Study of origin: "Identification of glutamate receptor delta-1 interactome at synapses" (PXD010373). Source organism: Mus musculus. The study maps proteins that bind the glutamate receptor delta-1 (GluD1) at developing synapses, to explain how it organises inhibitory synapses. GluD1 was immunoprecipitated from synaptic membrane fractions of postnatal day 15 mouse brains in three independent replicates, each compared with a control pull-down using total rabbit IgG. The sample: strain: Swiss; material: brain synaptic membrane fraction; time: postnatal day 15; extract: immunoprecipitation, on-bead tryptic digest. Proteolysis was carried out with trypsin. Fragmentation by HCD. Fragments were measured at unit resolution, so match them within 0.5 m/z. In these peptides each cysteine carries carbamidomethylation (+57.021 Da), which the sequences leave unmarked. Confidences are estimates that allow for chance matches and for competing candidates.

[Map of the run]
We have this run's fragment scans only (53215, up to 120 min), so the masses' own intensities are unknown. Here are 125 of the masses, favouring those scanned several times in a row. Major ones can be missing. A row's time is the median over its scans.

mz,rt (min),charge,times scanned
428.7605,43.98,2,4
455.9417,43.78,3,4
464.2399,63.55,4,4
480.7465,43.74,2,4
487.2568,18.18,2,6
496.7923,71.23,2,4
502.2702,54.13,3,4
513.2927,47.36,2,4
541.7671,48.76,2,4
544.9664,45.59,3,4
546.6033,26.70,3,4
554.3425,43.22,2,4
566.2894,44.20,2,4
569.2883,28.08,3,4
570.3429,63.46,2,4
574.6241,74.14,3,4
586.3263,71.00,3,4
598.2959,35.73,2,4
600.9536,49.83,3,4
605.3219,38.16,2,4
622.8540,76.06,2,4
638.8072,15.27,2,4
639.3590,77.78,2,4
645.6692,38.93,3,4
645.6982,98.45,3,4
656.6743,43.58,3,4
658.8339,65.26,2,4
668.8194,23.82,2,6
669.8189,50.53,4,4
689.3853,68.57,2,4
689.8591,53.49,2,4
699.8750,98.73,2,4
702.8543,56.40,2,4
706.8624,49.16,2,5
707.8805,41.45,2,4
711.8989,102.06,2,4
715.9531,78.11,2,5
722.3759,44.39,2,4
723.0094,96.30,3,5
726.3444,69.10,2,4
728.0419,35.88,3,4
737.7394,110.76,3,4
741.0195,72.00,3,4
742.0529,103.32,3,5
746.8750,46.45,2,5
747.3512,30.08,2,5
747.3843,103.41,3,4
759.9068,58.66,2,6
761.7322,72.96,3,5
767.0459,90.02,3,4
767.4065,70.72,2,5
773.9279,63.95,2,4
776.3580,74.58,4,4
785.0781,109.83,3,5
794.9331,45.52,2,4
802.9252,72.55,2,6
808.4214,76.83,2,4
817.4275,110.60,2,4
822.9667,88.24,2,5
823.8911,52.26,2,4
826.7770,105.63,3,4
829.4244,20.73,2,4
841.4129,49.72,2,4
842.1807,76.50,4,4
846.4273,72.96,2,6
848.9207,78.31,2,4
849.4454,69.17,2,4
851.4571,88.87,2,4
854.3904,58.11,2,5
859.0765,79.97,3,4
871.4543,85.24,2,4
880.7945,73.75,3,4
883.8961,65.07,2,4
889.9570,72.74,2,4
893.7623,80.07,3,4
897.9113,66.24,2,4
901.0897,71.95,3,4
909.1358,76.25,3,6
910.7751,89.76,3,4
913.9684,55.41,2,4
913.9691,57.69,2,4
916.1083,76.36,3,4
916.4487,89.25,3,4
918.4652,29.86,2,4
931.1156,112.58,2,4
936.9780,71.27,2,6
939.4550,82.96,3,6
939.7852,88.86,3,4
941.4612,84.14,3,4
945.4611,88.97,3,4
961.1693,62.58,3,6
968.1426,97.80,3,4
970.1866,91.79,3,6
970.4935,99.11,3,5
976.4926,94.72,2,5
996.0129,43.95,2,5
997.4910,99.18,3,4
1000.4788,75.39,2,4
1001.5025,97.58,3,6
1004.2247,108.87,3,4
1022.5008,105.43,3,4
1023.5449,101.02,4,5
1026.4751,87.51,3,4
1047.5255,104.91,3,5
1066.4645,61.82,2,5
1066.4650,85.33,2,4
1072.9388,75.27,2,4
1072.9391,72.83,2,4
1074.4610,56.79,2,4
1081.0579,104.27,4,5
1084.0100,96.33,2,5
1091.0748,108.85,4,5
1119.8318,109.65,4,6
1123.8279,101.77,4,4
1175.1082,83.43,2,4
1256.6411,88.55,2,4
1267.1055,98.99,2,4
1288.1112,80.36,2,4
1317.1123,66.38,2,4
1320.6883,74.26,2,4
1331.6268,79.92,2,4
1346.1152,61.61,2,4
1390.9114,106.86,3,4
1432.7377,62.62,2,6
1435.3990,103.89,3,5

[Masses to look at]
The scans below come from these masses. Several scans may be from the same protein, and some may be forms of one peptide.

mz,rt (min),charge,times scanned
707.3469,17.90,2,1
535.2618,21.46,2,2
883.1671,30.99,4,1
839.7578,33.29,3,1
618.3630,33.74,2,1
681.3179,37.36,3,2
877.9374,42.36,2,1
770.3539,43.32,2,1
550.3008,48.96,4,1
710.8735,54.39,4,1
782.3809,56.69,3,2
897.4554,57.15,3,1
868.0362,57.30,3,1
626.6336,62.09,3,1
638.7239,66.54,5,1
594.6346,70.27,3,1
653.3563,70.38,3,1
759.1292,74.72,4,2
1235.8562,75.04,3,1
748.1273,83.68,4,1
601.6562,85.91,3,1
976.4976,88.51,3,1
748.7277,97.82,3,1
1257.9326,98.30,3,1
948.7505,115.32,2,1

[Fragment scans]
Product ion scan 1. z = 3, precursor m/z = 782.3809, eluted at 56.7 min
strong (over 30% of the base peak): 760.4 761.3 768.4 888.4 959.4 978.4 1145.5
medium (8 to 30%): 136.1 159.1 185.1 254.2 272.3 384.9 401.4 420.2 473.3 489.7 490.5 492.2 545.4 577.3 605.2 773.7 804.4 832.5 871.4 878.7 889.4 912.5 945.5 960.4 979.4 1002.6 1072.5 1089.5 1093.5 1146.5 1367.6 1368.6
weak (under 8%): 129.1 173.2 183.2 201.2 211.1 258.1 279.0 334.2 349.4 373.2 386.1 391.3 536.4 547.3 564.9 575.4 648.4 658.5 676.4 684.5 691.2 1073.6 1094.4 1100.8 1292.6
Likeliest peptide: DGRFVEQLGSYDPLPNSHGEK - 0.98
Protein: Small ribosomal subunit protein bS16m (Mrps16, Q9CPX7)
Annotation:
129.1 → y1-H2O
136.1 → imm. Y
173.2 → b2
258.1 → y2-H2O
384.9 → y7^2+
473.3 → b8^2+
489.7 → y9^2+
536.4 → b10-H2O^2+
545.4 → b10^2+
575.4 → b5
676.4 → a6
684.5 → b12^2+
768.4 → y7
804.4 → a7
832.5 → b7
945.5 → b8
978.4 → y9
979.4 → y9 isotope
1002.6 → b9
1072.5 → b10-NH3
1073.6 → b10-NH3 isotope
1089.5 → b10
1093.5 → y10
1094.4 → y10 isotope
1367.6 → b12
1368.6 → b12 isotope

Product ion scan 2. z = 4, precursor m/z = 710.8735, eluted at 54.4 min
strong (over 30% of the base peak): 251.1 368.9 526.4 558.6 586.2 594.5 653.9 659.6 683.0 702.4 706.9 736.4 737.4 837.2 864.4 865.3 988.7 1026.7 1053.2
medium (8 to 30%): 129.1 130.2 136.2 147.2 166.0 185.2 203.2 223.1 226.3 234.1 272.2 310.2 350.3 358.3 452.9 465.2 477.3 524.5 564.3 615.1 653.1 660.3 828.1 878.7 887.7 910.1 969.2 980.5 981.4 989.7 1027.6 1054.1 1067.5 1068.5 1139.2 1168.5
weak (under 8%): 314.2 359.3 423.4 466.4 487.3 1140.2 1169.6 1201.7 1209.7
Likeliest peptide: LHVDVPKDVTRPTITTSDEPDTLYK - 0.99
Protein: Small ribosomal subunit protein uS10m (Mrps10, Q80ZK0)
Annotation:
129.1 → y1-H2O
136.2 → imm. Y
147.2 → y1
223.1 → a2
251.1 → b2
310.2 → y2
350.3 → b3
368.9 → y6^2+
423.4 → y3
452.9 → b8^2+
465.2 → b4
558.6 → b15^3+
564.3 → b5
659.6 → b18^3+
702.4 → b19^3+
736.4 → y6
737.4 → y6 isotope
828.1 → b15-H2O^2+
837.2 → b15^2+
864.4 → y23^3+
878.7 → b16-H2O^2+
887.7 → b16^2+
910.1 → y24^3+
969.2 → y17^2+
980.5 → y8
981.4 → y8 isotope
988.7 → b18^2+
1026.7 → y18^2+
1053.2 → b19^2+
1067.5 → y9
1068.5 → y9 isotope
1139.2 → y20^2+
1168.5 → y10
1169.6 → y10 isotope
1209.7 → b22^2+

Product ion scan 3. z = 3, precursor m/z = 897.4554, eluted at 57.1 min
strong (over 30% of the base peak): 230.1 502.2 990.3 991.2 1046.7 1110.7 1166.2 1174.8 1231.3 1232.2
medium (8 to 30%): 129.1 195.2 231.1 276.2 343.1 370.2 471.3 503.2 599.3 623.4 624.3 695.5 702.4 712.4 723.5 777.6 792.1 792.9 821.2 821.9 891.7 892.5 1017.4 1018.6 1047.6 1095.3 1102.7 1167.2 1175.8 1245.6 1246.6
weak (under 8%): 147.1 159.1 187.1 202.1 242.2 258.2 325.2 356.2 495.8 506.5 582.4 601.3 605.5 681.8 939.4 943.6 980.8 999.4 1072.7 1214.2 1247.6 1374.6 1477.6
Likeliest peptide: TQIQQLPEHIKEPMWETVPEEK - 0.99
Protein: Small ribosomal subunit protein uS10m (Mrps10, Q80ZK0)
Annotation:
129.1 → y1-H2O
147.1 → y1
159.1 → imm. W
202.1 → a2
230.1 → b2
258.2 → y2-H2O
276.2 → y2
325.2 → b3-H2O
343.1 → b3
471.3 → b4
502.2 → y4
503.2 → y4 isotope
582.4 → b5-NH3
599.3 → b5
601.3 → y5
623.4 → y10^2+
702.4 → y6
712.4 → b6
723.5 → b12^2+
821.2 → y20^3+
891.7 → parent-H2O^3+
990.3 → y16^2+
999.4 → y8-H2O
1017.4 → y8
1046.7 → y17^2+
1095.3 → b18^2+
1110.7 → y18^2+
1174.8 → y19^2+
1231.3 → y20^2+
1245.6 → y10
1246.6 → y10 isotope
1374.6 → y11

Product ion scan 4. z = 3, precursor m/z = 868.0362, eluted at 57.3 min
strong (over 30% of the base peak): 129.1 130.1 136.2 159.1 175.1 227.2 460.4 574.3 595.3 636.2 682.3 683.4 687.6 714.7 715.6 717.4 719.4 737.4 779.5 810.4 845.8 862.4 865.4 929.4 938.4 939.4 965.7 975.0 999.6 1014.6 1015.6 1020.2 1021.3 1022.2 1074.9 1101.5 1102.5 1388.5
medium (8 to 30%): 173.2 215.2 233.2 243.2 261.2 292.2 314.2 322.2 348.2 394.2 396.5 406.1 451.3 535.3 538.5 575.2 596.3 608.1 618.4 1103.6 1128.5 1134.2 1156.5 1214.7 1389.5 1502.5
Likeliest peptide: MESPEPEESQDEIYQQSGSEFR - 0.99
Protein: Membrane-associated phosphatidylinositol transfer protein 2 (Pitpnm2, Q6ZPQ6)
Annotation:
136.2 → imm. Y
175.1 → y1
233.2 → a2
243.2 → b2-H2O
261.2 → b2
322.2 → y2
348.2 → b3
406.1 → y7^2+
451.3 → y3
574.3 → b5
575.2 → b5 isotope
595.3 → y5
596.3 → y5 isotope
608.1 → y10^2+
682.3 → y6
683.4 → y6 isotope
810.4 → y7
929.4 → b8
938.4 → y8
939.4 → y8 isotope
1101.5 → y9
1102.5 → y9 isotope
1128.5 → y19^2+
1214.7 → b21^2+ or y10
1388.5 → b12
1389.5 → b12 isotope

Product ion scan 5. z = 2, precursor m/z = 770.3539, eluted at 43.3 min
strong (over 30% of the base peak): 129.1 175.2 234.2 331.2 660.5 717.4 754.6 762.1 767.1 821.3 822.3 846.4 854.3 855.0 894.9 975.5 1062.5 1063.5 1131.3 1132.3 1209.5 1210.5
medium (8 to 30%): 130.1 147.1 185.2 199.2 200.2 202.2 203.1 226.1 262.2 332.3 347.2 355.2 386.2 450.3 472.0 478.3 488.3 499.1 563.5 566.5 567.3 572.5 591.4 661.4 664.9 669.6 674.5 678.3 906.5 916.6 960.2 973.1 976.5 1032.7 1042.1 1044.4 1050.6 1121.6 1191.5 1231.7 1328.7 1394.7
Likeliest peptide: MAQFSEEGPSELSK - 0.99
Protein: Membrane-associated phosphatidylinositol transfer protein 2 (Pitpnm2, Q6ZPQ6)
Annotation:
129.1 → y1-H2O
147.1 → y1
175.2 → a2
185.2 → b2-H2O
203.1 → b2
234.2 → y2
331.2 → b3
347.2 → y3
450.3 → a4
478.3 → b4
488.3 → y9^2+
660.5 → y6
661.4 → y6 isotope
669.6 → y12^2+
717.4 → y7
846.4 → y8
975.5 → y9
976.5 → y9 isotope
1044.4 → y10-H2O
1062.5 → y10
1063.5 → y10 isotope
1209.5 → y11
1210.5 → y11 isotope

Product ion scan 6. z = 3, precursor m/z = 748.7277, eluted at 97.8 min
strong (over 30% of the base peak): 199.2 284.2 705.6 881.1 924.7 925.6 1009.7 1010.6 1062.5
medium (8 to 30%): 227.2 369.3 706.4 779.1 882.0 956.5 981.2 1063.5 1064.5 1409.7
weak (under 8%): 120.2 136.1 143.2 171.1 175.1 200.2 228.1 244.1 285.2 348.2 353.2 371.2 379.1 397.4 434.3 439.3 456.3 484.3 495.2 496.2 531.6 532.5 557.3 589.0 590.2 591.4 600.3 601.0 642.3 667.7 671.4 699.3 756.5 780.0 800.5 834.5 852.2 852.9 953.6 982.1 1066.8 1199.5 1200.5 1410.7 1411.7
Likeliest peptide: LLGLSGFFPLHPMMITNAER - 0.99
Protein: Small ribosomal subunit protein bS16m (Mrps16, Q9CPX7)
Annotation:
120.2 → imm. F
175.1 → y1
199.2 → a2
227.2 → b2
284.2 → b3
369.3 → a4
397.4 → b4
456.3 → a5
484.3 → b5
600.3 → y10^2+
705.6 → y12^2+
779.1 → y13^2+
834.5 → y7
881.1 → y15^2+
924.7 → y16^2+
981.2 → y17^2+
1009.7 → y18^2+
1062.5 → y9
1063.5 → y9 isotope
1199.5 → y10
1200.5 → y10 isotope
1409.7 → y12

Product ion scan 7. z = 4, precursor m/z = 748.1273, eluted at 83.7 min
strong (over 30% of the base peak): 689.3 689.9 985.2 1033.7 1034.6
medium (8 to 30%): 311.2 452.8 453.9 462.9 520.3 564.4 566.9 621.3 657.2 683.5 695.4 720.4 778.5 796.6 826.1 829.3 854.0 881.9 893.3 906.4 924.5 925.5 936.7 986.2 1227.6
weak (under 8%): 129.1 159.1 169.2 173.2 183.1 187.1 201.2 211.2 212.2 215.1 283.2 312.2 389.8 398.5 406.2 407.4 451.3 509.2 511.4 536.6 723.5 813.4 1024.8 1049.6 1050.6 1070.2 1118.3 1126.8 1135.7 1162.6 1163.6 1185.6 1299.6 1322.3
Likeliest peptide: VDVHIMTQPPSGEWLHLDTLVTNSSGR - 0.99
Protein: Membrane-associated phosphatidylinositol transfer protein 2 (Pitpnm2, Q6ZPQ6)
Annotation:
159.1 → imm. W
187.1 → a2
311.2 → y6^2+
406.2 → y4
451.3 → b4
453.9 → b8-H2O^2+
462.9 → b8^2+
511.4 → b9^2+
520.3 → y5
564.4 → b5
621.3 → y6
657.2 → y18^3+
689.3 → y19^3+
695.4 → b6
720.4 → y7
778.5 → b7-H2O
796.6 → b7
893.3 → y16^2+
906.4 → b8-H2O
924.5 → b8
925.5 → b8 isotope
936.7 → y17^2+
985.2 → y18^2+
1033.7 → y19^2+
1049.6 → y10
1050.6 → y10 isotope
1070.2 → b19-H2O^2+
1135.7 → b20^2+
1162.6 → y11
1163.6 → y11 isotope
1299.6 → y12

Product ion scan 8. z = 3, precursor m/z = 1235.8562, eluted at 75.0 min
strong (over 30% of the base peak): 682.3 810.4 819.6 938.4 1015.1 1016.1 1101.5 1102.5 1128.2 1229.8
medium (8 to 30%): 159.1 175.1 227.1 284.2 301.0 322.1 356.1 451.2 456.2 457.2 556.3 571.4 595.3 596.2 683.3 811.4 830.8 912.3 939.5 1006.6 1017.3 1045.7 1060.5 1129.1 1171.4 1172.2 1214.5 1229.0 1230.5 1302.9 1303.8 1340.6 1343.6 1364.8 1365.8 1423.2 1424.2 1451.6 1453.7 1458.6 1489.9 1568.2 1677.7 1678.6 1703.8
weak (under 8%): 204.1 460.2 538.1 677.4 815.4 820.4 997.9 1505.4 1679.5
Against scan 4, this peptide measures about 1103.46 Da heavier. The peaks in common include scan 4's y2, y3, y5, y6, y7, y8, y9 and y19^2+. Shifted by that mass: that scan's b3 to 1451.6 (b12 here), b5 to 1677.7 (b14 here).
Likeliest peptide: WNSNDLMDKMESPEPEESQDEIYQQSGSEFR - 0.99
Protein: Membrane-associated phosphatidylinositol transfer protein 2 (Pitpnm2, Q6ZPQ6)
Annotation:
159.1 → imm. W
175.1 → y1
284.2 → b2-NH3
301.0 → b2
322.1 → y2
451.2 → y3
538.1 → y4
595.3 → y5
596.2 → y5 isotope
682.3 → y6
683.3 → y6 isotope
810.4 → y7
811.4 → y7 isotope
938.4 → y8
939.5 → y8 isotope
1015.1 → y17^2+
1060.5 → b18^2+
1101.5 → y9
1102.5 → y9 isotope
1128.2 → y19^2+
1171.4 → y20^2+
1214.5 → y10
1229.8 → parent-H2O^3+
1302.9 → b22^2+
1343.6 → y11
1365.8 → y23^2+
1423.2 → y24^2+
1451.6 → b12
1458.6 → y12
1677.7 → b14
1678.6 → b14 isotope

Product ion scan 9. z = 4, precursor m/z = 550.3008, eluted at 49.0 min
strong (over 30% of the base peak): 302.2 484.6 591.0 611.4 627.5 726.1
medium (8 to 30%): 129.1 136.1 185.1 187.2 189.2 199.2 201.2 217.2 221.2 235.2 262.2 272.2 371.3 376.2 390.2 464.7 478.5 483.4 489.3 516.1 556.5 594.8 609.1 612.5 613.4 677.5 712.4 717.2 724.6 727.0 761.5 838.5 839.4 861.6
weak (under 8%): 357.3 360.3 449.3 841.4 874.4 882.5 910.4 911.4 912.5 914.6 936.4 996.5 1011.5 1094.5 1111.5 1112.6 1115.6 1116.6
Likeliest peptide: LTYVAEAPELTQGLSNVHKK - 0.90
Protein: Nitric oxide synthase 1 (Nos1, Q9Z0J4)
Annotation:
129.1 → y1-H2O
136.1 → imm. Y
187.2 → a2
360.3 → b3-H2O
371.3 → y10^3+
449.3 → a4
484.6 → y13^3+
556.5 → y10^2+
594.8 → b11^2+
677.5 → y12^2+ or b6
712.4 → y6
726.1 → y13^2+
761.5 → y14^2+
861.6 → y16^2+
882.5 → y8
911.4 → y17^2+
1111.5 → y10
1112.6 → y10 isotope

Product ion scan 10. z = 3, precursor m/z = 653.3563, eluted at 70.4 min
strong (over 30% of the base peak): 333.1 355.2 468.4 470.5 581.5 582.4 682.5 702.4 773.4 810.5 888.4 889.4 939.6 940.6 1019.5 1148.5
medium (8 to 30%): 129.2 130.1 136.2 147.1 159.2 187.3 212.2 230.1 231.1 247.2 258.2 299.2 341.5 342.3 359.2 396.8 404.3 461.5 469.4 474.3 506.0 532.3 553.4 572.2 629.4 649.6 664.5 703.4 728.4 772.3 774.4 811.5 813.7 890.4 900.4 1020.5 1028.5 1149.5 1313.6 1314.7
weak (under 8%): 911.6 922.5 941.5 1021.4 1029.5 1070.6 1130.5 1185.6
Likeliest peptide: RVVLLTQEMDAGIQAWK - 0.99
Protein: Large ribosomal subunit protein mL52 (Mrpl52, Q9D0Y8)
Annotation:
147.1 → y1
159.2 → imm. W
333.1 → y2
355.2 → b3
404.3 → y3
468.4 → b4
469.4 → b4 isotope
470.5 → b8^2+
532.3 → y4
553.4 → a5
581.5 → b5
582.4 → b5 isotope
664.5 → b6-H2O
682.5 → b6
702.4 → y6
703.4 → y6 isotope
773.4 → y7
774.4 → y7 isotope
810.5 → b7
811.5 → b7 isotope
813.7 → b15^2+
888.4 → y8
889.4 → y8 isotope
911.6 → a8
922.5 → b8-NH3
939.6 → b8
940.6 → b8 isotope
1019.5 → y9
1020.5 → y9 isotope
1070.6 → b9
1130.5 → y10-H2O
1148.5 → y10
1149.5 → y10 isotope
1185.6 → b10
1313.6 → b12
1314.7 → b12 isotope

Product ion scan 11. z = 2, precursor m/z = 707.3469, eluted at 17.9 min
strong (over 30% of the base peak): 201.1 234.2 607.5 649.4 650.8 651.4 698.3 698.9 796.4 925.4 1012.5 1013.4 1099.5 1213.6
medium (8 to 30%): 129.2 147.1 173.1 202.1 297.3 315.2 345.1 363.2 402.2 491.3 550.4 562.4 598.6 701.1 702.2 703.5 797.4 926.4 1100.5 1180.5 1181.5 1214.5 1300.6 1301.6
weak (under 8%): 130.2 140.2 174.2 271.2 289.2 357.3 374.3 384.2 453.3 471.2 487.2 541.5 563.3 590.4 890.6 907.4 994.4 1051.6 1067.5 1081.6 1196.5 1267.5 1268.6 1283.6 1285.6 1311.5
Likeliest peptide: ISNSSEFSAKESK - 0.99
Protein: Pleckstrin and Sec7 domain containing 3 (Psd3, Q8C0E9)
Annotation:
129.2 → y1-H2O
147.1 → y1
173.1 → a2
201.1 → b2
234.2 → y2
297.3 → b3-H2O
315.2 → b3
345.1 → y3-H2O
363.2 → y3
374.3 → a4
384.2 → b4-H2O
402.2 → b4
471.2 → b5-H2O
491.3 → y4
550.4 → y10^2+
562.4 → y5
607.5 → y11^2+
649.4 → y6
650.8 → y12^2+
698.3 → parent-H2O^2+
796.4 → y7
797.4 → y7 isotope
907.4 → y8-H2O
925.4 → y8
926.4 → y8 isotope
994.4 → y9-H2O
1012.5 → y9
1013.4 → y9 isotope
1051.6 → b10
1081.6 → y10-H2O
1099.5 → y10
1100.5 → y10 isotope
1180.5 → b11
1181.5 → b11 isotope
1196.5 → y11-NH3
1213.6 → y11
1214.5 → y11 isotope
1267.5 → b12
1268.6 → b12 isotope
1283.6 → y12-NH3
1300.6 → y12
1301.6 → y12 isotope

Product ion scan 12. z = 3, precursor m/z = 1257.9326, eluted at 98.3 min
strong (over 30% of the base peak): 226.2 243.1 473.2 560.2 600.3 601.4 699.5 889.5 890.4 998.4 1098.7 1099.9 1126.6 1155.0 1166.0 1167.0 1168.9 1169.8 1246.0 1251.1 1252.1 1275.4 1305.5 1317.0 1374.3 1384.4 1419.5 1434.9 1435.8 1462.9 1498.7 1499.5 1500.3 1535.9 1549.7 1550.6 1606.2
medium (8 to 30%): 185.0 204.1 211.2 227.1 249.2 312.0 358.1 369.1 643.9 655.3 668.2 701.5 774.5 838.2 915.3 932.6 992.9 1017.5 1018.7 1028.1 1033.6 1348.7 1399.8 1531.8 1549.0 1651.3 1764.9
Likeliest peptide: NQDDSLTETDTLEITDQ[+0.9840]DMFGDVSTSLVVPEKVK at M+1 - 0.85; alternatively NQDDSLTETDTLEITDQDMFGDVSTSLVVPEKVK at M+2 - 0.05
Protein: Phosphofurin acidic cluster sorting protein 1 (Pacs1, Q8K212)
Annotation under the best match:
243.1 → b2
358.1 → b3
473.2 → b4
560.2 → b5
600.3 → y5
643.9 → y12^2+
699.5 → y6
774.5 → b7
1018.7 → b18^2+
1033.6 → y28^3+
1098.7 → y20^2+
1155.0 → y21^2+
1384.4 → y25^2+
1434.9 → y26^2+
1549.7 → y28^2+
1606.2 → y29^2+
1764.9 → y32^2+

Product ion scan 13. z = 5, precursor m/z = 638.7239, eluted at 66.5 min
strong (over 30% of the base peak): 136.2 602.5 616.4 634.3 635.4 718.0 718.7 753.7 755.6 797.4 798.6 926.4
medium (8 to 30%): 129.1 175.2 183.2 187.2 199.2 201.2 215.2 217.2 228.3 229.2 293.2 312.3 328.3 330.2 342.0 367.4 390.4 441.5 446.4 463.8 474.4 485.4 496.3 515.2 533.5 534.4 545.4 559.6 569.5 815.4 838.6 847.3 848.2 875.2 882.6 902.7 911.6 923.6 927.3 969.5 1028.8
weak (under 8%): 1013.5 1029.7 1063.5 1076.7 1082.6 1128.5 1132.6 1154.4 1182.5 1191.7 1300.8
Likeliest peptide: RSDSSTYELDTIQQHQAFLSSLHASVLR - 0.99
Protein: Membrane-associated phosphatidylinositol transfer protein 2 (Pitpnm2, Q6ZPQ6)
Annotation:
129.1 → a1
136.2 → imm. Y
175.2 → y1
446.4 → b4
463.8 → b8^2+
474.4 → y4
485.4 → y9^2+
515.2 → b5-H2O
533.5 → b5
545.4 → y5
616.4 → b6-H2O
634.3 → b6
718.0 → y19^3+
755.6 → y20^3+
797.4 → b7
838.6 → y15-H2O^2+
882.6 → y8
902.7 → y16-H2O^2+
911.6 → y16^2+
926.4 → b8
927.3 → b8 isotope
969.5 → y9
1082.6 → y10
1132.6 → y20^2+
1300.8 → y12

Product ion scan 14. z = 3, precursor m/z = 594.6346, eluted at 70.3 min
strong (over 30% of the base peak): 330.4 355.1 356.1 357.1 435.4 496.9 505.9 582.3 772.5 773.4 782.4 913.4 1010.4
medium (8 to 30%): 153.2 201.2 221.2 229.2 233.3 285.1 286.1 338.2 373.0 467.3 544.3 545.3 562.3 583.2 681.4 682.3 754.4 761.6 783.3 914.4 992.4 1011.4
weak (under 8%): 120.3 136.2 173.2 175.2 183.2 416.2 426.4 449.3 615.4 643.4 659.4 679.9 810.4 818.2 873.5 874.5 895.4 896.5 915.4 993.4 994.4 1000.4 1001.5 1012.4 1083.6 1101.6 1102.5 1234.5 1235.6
Likeliest peptide: EYRIPLPMTVDEYR - 0.99
Protein: Membrane-associated phosphatidylinositol transfer protein 2 (Pitpnm2, Q6ZPQ6)
Annotation:
136.2 → imm. Y
175.2 → y1
330.4 → b5^2+
338.2 → y2
426.4 → b7-H2O^2+
435.4 → b7^2+
467.3 → y3
496.9 → y8-H2O^2+ or y12^3+
505.9 → y8^2+
544.3 → b4-H2O
562.3 → b4 or y9^2+
582.3 → y4
583.2 → y4 isotope
659.4 → b5
681.4 → y5
682.3 → y5 isotope
754.4 → b6-H2O
772.5 → b6
773.4 → b6 isotope
782.4 → y6
783.3 → y6 isotope
895.4 → y7-H2O
896.5 → y7-H2O isotope
913.4 → y7
914.4 → y7 isotope
992.4 → y8-H2O
1000.4 → b8
1001.5 → b8 isotope
1010.4 → y8
1011.4 → y8 isotope
1083.6 → b9-H2O
1101.6 → b9
1102.5 → b9 isotope

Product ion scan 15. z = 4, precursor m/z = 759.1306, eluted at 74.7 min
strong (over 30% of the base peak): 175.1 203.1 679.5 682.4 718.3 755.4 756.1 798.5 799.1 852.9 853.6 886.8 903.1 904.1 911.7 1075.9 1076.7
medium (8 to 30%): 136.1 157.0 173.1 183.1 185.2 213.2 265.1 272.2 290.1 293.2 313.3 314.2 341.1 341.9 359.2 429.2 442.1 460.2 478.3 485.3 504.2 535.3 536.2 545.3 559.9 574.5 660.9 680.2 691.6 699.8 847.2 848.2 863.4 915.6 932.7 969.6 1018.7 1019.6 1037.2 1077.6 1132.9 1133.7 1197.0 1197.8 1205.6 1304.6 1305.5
Against scan 13, this peptide measures about 156.09 Da lighter. Recurring here: scan 13's y1, y5, y9, y9^2+, y16^2+ and y20^2+. Shifted by that mass: that scan's b4 to 290.1 (b3 here), b6 to 478.3 (b5 here).
Likeliest peptide: SDSSTYELDTIQQHQAFLSSLHASVLR - 0.99
Protein: Membrane-associated phosphatidylinositol transfer protein 2 (Pitpnm2, Q6ZPQ6)
Annotation:
136.1 → imm. Y
157.0 → y1-H2O
175.1 → y1
203.1 → b2
272.2 → b3-H2O
290.1 → b3
341.9 → y6^2+
359.2 → b4-H2O
460.2 → b5-H2O
478.3 → b5
485.3 → y9^2+
545.3 → y5
679.5 → y18^3+
682.4 → y6
798.5 → y21^3+
852.9 → y22^3+
886.8 → y23^3+
903.1 → b16^2+
911.7 → y16^2+
915.6 → y24^3+
969.6 → y9
1018.7 → y18^2+
1075.9 → y19^2+
1076.7 → b19^2+
1132.9 → y20^2+
1197.0 → y21^2+

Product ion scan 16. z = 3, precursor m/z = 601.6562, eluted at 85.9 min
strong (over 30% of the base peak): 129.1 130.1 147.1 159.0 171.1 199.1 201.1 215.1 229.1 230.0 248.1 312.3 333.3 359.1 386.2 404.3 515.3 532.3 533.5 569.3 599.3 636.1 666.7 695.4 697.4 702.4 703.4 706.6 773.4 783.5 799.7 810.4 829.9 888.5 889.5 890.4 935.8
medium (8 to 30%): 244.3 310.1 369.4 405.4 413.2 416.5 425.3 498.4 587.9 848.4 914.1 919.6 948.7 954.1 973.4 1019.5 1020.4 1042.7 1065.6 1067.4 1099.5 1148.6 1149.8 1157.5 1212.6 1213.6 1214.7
Likeliest peptide: VVLLTQEMDAGIQAWK at M+1 - 0.99
Protein: Large ribosomal subunit protein mL52 (Mrpl52, Q9D0Y8)
Annotation:
129.1 → y1-H2O
147.1 → y1
159.0 → imm. W
171.1 → a2
199.1 → b2
312.3 → b3
333.3 → y2
386.2 → y3-H2O
404.3 → y3
425.3 → b4
498.4 → a5
515.3 → b9^2+
532.3 → y4
636.1 → b12^2+
702.4 → y6
703.4 → y6 isotope
773.4 → y7
783.5 → b7
888.5 → y8
889.5 → y8 isotope
1019.5 → y9
1020.4 → y9 isotope
1148.6 → y10
1157.5 → b11

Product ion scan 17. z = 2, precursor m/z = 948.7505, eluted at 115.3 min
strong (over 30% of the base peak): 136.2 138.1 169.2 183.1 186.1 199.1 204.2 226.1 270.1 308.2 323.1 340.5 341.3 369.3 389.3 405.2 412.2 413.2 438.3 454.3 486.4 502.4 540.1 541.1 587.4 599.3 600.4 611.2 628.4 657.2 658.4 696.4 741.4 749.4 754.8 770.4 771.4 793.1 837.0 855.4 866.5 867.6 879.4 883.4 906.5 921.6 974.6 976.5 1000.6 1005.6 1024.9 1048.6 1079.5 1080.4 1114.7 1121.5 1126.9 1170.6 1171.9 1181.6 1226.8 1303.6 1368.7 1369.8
Likeliest peptide: unassigned

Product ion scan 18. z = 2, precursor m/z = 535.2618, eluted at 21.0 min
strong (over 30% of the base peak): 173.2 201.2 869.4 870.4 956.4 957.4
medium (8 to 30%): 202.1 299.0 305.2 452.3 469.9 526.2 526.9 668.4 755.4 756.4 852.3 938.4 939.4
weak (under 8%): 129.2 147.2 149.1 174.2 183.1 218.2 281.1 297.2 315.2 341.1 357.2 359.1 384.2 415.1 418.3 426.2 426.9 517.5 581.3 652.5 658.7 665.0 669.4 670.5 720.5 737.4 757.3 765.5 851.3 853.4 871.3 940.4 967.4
Relative to scan 11, the neutral mass is about 344.17 Da lighter. Shared peaks include that scan's b2, b3 and y1. Shifted by that mass: scan 11's y5 to 218.2 (y2 here), y6 to 305.2 (y3 here), y7 to 452.3 (y4 here), y8 to 581.3 (y5 here), y9 to 668.4 (y6 here).
Likeliest peptide: ISNSSEFSAK - 0.99
Protein: Pleckstrin and Sec7 domain containing 3 (Psd3, Q8C0E9)
Annotation:
129.2 → y1-H2O
147.2 → y1
173.2 → a2
183.1 → b2-H2O
201.2 → b2
218.2 → y2
297.2 → b3-H2O
305.2 → y3
315.2 → b3
384.2 → b4-H2O
426.2 → y8-H2O^2+
452.3 → y4
469.9 → y9-H2O^2+
526.2 → parent-H2O^2+
581.3 → y5
668.4 → y6
669.4 → y6 isotope
755.4 → y7
756.4 → y7 isotope
765.5 → b7
851.3 → y8-H2O
852.3 → b8
853.4 → b8 isotope
869.4 → y8
870.4 → y8 isotope
938.4 → y9-H2O
939.4 → y9-NH3
940.4 → y9-NH3 isotope
956.4 → y9
957.4 → y9 isotope

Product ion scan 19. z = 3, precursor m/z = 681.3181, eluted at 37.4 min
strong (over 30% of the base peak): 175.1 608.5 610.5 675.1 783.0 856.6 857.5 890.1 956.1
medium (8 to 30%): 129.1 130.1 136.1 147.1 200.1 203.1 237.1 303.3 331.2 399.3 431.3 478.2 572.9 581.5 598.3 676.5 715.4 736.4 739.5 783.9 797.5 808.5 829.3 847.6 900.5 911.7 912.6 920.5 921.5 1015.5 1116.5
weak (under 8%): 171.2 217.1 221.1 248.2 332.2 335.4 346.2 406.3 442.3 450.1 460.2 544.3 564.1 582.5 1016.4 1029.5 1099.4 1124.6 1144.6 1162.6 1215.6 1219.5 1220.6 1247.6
Relative to scan 5, this peptide measures about 502.24 Da heavier. Recurring here: that scan's b2, b3, b4 and y1. Shifted by that mass, divided by the ion's charge: that scan's y2 to 736.4 (y7 here), y6 to 1162.6 (y11 here), y7 to 1219.5 (y12 here), y9^2+ to 739.5 (y14^2+ here), y12^2+ to 920.5 (y17^2+ here).
Likeliest peptide: MAQFSEEGPSELSKDSATK - 0.98
Protein: Membrane-associated phosphatidylinositol transfer protein 2 (Pitpnm2, Q6ZPQ6)
Annotation:
129.1 → y1-H2O
147.1 → y1
175.1 → a2
203.1 → b2
248.2 → y2
331.2 → b3
406.3 → y4
460.2 → b4-H2O
478.2 → b4
572.9 → y11-H2O^2+
610.5 → y12^2+
675.1 → y13^2+
736.4 → y7
739.5 → y14^2+
783.0 → y15^2+
847.6 → y16-H2O^2+
856.6 → y16^2+
920.5 → y17^2+
956.1 → y18^2+
1144.6 → y11-H2O
1162.6 → y11
1219.5 → y12
1220.6 → y12 isotope

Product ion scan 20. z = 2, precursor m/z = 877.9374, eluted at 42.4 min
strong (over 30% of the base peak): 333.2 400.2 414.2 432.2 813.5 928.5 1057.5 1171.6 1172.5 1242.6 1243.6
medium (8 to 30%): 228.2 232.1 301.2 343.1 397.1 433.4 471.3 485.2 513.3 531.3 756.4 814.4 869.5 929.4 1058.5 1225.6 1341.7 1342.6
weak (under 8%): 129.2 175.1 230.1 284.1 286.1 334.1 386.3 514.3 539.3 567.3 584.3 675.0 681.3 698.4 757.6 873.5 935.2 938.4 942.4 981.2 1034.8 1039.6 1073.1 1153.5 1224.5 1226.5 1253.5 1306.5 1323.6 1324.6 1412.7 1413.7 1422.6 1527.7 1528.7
Likeliest peptide: INDAVANEDGPQVVTGR - 0.99
Protein: Membrane-associated phosphatidylinositol transfer protein 2 (Pitpnm2, Q6ZPQ6)
Annotation:
175.1 → y1
228.2 → b2
232.1 → y2
333.2 → y3
343.1 → b3
386.3 → a4
397.1 → b4-NH3
414.2 → b4
432.2 → y4
433.4 → y4 isotope
485.2 → a5
513.3 → b5
531.3 → y5
567.3 → b6-NH3
584.3 → b6
681.3 → b7-NH3
698.4 → b7
756.4 → y7
757.6 → y7 isotope
813.5 → y8
814.4 → y8 isotope
928.5 → y9
929.4 → y9 isotope
942.4 → b9
1039.6 → y10-H2O
1057.5 → y10
1058.5 → y10 isotope
1153.5 → y11-H2O
1171.6 → y11
1172.5 → y11 isotope
1224.5 → b12
1225.6 → y12-NH3
1226.5 → y12-NH3 isotope
1242.6 → y12
1243.6 → y12 isotope
1306.5 → b13-NH3
1323.6 → b13
1324.6 → y13-NH3
1341.7 → y13
1342.6 → y13 isotope
1412.7 → y14
1413.7 → y14 isotope
1422.6 → b14
1527.7 → y15

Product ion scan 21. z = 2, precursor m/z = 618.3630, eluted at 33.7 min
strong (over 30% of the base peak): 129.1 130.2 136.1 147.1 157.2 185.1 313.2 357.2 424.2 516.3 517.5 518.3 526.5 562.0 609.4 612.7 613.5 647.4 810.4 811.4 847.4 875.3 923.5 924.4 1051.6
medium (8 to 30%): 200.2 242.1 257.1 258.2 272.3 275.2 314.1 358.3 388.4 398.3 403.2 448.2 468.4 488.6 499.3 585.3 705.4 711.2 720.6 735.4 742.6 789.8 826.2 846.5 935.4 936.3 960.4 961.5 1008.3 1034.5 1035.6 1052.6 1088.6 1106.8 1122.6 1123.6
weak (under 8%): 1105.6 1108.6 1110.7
Likeliest peptide: IAQLYMIQKK - 0.99
Protein: Membrane-associated phosphatidylinositol transfer protein 2 (Pitpnm2, Q6ZPQ6)
Annotation:
129.1 → y1-H2O
136.1 → imm. Y
147.1 → y1
157.2 → a2
185.1 → b2
257.1 → y2-H2O
258.2 → y2-NH3
275.2 → y2
313.2 → b3
398.3 → a4
403.2 → y3
499.3 → y4-NH3
516.3 → y4
526.5 → y8^2+
562.0 → y9^2+
609.4 → parent-H2O^2+
647.4 → y5
810.4 → y6
811.4 → y6 isotope
923.5 → y7
924.4 → y7 isotope
1034.5 → y8-NH3
1035.6 → y8-NH3 isotope
1051.6 → y8
1052.6 → y8 isotope
1105.6 → y9-NH3
1122.6 → y9

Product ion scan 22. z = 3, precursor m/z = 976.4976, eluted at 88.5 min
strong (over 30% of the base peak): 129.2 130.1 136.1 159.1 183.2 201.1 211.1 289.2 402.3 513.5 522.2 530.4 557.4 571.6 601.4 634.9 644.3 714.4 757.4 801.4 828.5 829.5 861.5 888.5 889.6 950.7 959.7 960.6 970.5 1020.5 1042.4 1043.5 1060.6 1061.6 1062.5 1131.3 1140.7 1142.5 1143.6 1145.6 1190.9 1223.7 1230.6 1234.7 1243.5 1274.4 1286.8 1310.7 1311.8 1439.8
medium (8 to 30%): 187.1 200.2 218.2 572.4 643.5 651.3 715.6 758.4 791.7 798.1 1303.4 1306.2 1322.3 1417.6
Likeliest peptide: RASEISIASQVSGMAESYTASSIAQIAAK - 0.99
Protein: a variant or close relative of Membrane-associated phosphatidylinositol transfer protein 2 (Pitpnm2, Q6ZPQ6)
Annotation:
129.2 → a1
136.1 → imm. Y
200.2 → a2 or y2-H2O
218.2 → y2
289.2 → y3
402.3 → y4
522.2 → b10^2+
530.4 → y5
557.4 → b5
601.4 → y6
644.3 → b6
714.4 → y7
757.4 → b7
758.4 → b7 isotope
801.4 → y8
828.5 → b8
829.5 → b8 isotope
888.5 → y9
889.6 → y9 isotope
959.7 → y10
970.5 → parent-H2O^3+
1020.5 → b20^2+
1043.5 → b10
1060.6 → y11
1061.6 → y11 isotope
1142.5 → b11 or y23^2+
1223.7 → y12
1286.8 → b13
1310.7 → y13
1311.8 → y13 isotope
1417.6 → b14
1439.8 → y14

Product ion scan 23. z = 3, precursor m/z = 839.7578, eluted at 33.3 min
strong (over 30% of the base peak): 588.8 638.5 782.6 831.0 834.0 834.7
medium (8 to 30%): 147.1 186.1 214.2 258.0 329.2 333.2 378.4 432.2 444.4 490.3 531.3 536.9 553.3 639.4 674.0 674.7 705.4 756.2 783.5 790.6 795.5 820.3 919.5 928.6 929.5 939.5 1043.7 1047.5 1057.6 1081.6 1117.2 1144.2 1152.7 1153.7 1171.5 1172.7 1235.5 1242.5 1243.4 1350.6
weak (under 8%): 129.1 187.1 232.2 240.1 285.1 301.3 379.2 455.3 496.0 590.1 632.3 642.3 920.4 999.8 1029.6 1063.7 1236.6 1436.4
Against scan 20, the neutral mass is about 762.39 Da heavier. Recurring here: scan 20's y2, y3, y4, y5, y9, y10, y11 and y12.
Likeliest peptide: NVAANHRINDAVANEDGPQVVTGR - 0.99
Protein: Membrane-associated phosphatidylinositol transfer protein 2 (Pitpnm2, Q6ZPQ6)
Annotation:
186.1 → a2
214.2 → b2
232.2 → y2
285.1 → b3
333.2 → y3
432.2 → y4
496.0 → b9^2+
531.3 → y5
553.3 → b10^2+
588.8 → b11^2+
638.5 → b12^2+
642.3 → y6-NH3
674.0 → b13^2+
756.2 → y7 or y15-NH3^2+
795.5 → b15^2+ or y8-H2O
834.0 → parent-H2O^3+
928.6 → y9
929.5 → y9 isotope
1043.7 → b20^2+
1057.6 → y10
1081.6 → y20^2+
1117.2 → y21^2+
1152.7 → y22^2+
1171.5 → y11
1172.7 → y11 isotope
1242.5 → y12
1243.4 → y12 isotope

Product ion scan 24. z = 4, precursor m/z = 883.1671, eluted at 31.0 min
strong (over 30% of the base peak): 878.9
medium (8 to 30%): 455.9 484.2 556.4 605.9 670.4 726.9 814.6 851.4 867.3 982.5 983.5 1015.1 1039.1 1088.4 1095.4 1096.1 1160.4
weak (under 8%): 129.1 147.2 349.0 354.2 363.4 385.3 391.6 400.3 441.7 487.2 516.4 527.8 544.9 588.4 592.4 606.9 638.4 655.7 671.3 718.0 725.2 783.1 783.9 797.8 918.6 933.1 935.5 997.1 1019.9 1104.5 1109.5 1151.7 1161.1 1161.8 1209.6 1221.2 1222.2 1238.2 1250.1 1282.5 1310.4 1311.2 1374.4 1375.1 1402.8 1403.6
Likeliest peptide: SRNETHGQGSGVEILENRPYTDGPGGSGQYTHK at M+1 - 0.80; alternatively SRNETHGQGSGVEILEN[+0.9840]RPYTDGPGGSGQYTHK - 0.05
Protein: Membrane-associated phosphatidylinositol transfer protein 2 (Pitpnm2, Q6ZPQ6)
Annotation under the best match:
129.1 → y1-H2O
147.2 → y1
385.3 → y3
455.9 → b8^2+
484.2 → b9^2+
487.2 → b4
516.4 → y10^2+
527.8 → b10^2+
544.9 → y11^2+
556.4 → b11^2+
588.4 → b5
605.9 → b12^2+
670.4 → b13^2+
726.9 → b14^2+
814.6 → b22^3+
982.5 → y18^2+
1015.1 → y29^3+
1039.1 → y19^2+
1088.4 → y11
1095.4 → y20^2+
1160.4 → y21^2+
1209.6 → y22^2+
1221.2 → b22^2+
1238.2 → y23^2+
1310.4 → y25^2+
1374.4 → y26^2+
1402.8 → y27^2+

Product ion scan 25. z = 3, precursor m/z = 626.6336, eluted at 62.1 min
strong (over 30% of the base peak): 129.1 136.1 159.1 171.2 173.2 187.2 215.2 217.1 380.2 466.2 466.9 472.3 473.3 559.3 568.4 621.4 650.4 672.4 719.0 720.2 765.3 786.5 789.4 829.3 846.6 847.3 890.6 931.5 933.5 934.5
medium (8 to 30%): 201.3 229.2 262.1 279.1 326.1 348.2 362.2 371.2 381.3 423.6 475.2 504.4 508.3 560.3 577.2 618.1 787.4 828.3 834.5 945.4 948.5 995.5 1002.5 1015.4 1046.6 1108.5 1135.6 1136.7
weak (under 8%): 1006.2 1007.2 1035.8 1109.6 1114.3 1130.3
Likeliest peptide: TDTGENNNVFNLSPVEK - 0.99
Protein: Membrane-associated phosphatidylinositol transfer protein 2 (Pitpnm2, Q6ZPQ6)
Annotation:
129.1 → y1-H2O
217.1 → b2
423.6 → b8^2+
472.3 → y4
559.3 → y5
560.3 → y5 isotope
618.1 → b6
672.4 → y6
786.5 → y7
787.4 → y7 isotope
933.5 → y8
934.5 → y8 isotope
945.4 → b9

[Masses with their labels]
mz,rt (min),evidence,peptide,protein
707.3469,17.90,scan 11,ISNSSEFSAKESK,Psd3
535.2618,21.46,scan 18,ISNSSEFSAK,Psd3
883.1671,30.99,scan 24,SRNETHGQGSGVEILENRPYTDGPGGSGQYTHK at M+1 (modification uncertain),Pitpnm2
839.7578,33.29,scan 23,NVAANHRINDAVANEDGPQVVTGR,Pitpnm2
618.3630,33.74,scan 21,IAQLYMIQKK,Pitpnm2
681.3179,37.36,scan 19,MAQFSEEGPSELSKDSATK,Pitpnm2
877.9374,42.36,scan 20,INDAVANEDGPQVVTGR,Pitpnm2
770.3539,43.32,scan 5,MAQFSEEGPSELSK,Pitpnm2
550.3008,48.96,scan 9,LTYVAEAPELTQGLSNVHKK,Nos1
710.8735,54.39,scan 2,LHVDVPKDVTRPTITTSDEPDTLYK,Mrps10
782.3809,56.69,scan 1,DGRFVEQLGSYDPLPNSHGEK,Mrps16
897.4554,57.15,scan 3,TQIQQLPEHIKEPMWETVPEEK,Mrps10
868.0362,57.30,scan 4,MESPEPEESQDEIYQQSGSEFR,Pitpnm2
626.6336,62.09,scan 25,TDTGENNNVFNLSPVEK,Pitpnm2
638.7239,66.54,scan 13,RSDSSTYELDTIQQHQAFLSSLHASVLR,Pitpnm2
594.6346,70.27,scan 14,EYRIPLPMTVDEYR,Pitpnm2
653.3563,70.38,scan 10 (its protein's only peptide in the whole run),RVVLLTQEMDAGIQAWK,Mrpl52 (rests on one peptide)
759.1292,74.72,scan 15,SDSSTYELDTIQQHQAFLSSLHASVLR,Pitpnm2
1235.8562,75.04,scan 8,WNSNDLMDKMESPEPEESQDEIYQQSGSEFR,Pitpnm2
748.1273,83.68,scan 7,VDVHIMTQPPSGEWLHLDTLVTNSSGR,Pitpnm2
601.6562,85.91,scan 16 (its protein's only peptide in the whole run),VVLLTQEMDAGIQAWK at M+1,Mrpl52 (rests on one peptide)
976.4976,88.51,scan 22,RASEISIASQVSGMAESYTASSIAQIAAK,a variant or close relative of Pitpnm2
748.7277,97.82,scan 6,LLGLSGFFPLHPMMITNAER,Mrps16
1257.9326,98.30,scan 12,NQDDSLTETDTLEITDQ[+0.9840]DMFGDVSTSLVVPEKVK at M+1,Pacs1
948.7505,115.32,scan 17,not assigned,-

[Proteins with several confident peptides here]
- Scans 1 and 6: 2 peptides of Small ribosomal subunit protein bS16m (Mrps16, Q9CPX7). These scans cover residues 44-64 and 90-109 of its 135 residues.
- Scans 2 and 3: 2 peptides of Small ribosomal subunit protein uS10m (Mrps10, Q80ZK0). These scans cover residues 9-33 and 134-155 of its 160 residues.
- Scans 4, 5, 7, 8, 13, 14, 15, 19, 20, 21, 22, 23, 24 and 25: 14 peptides of Membrane-associated phosphatidylinositol transfer protein 2 (Pitpnm2, Q6ZPQ6) or of its close relatives.
- Scans 10 and 16: 2 peptides of Large ribosomal subunit protein mL52 (Mrpl52, Q9D0Y8). These scans cover residues 75-91 of its 121 residues.
- Scans 11 and 18: 2 peptides of Pleckstrin and Sec7 domain containing 3 (Psd3, Q8C0E9). These scans cover residues 41-53 of its 390 residues.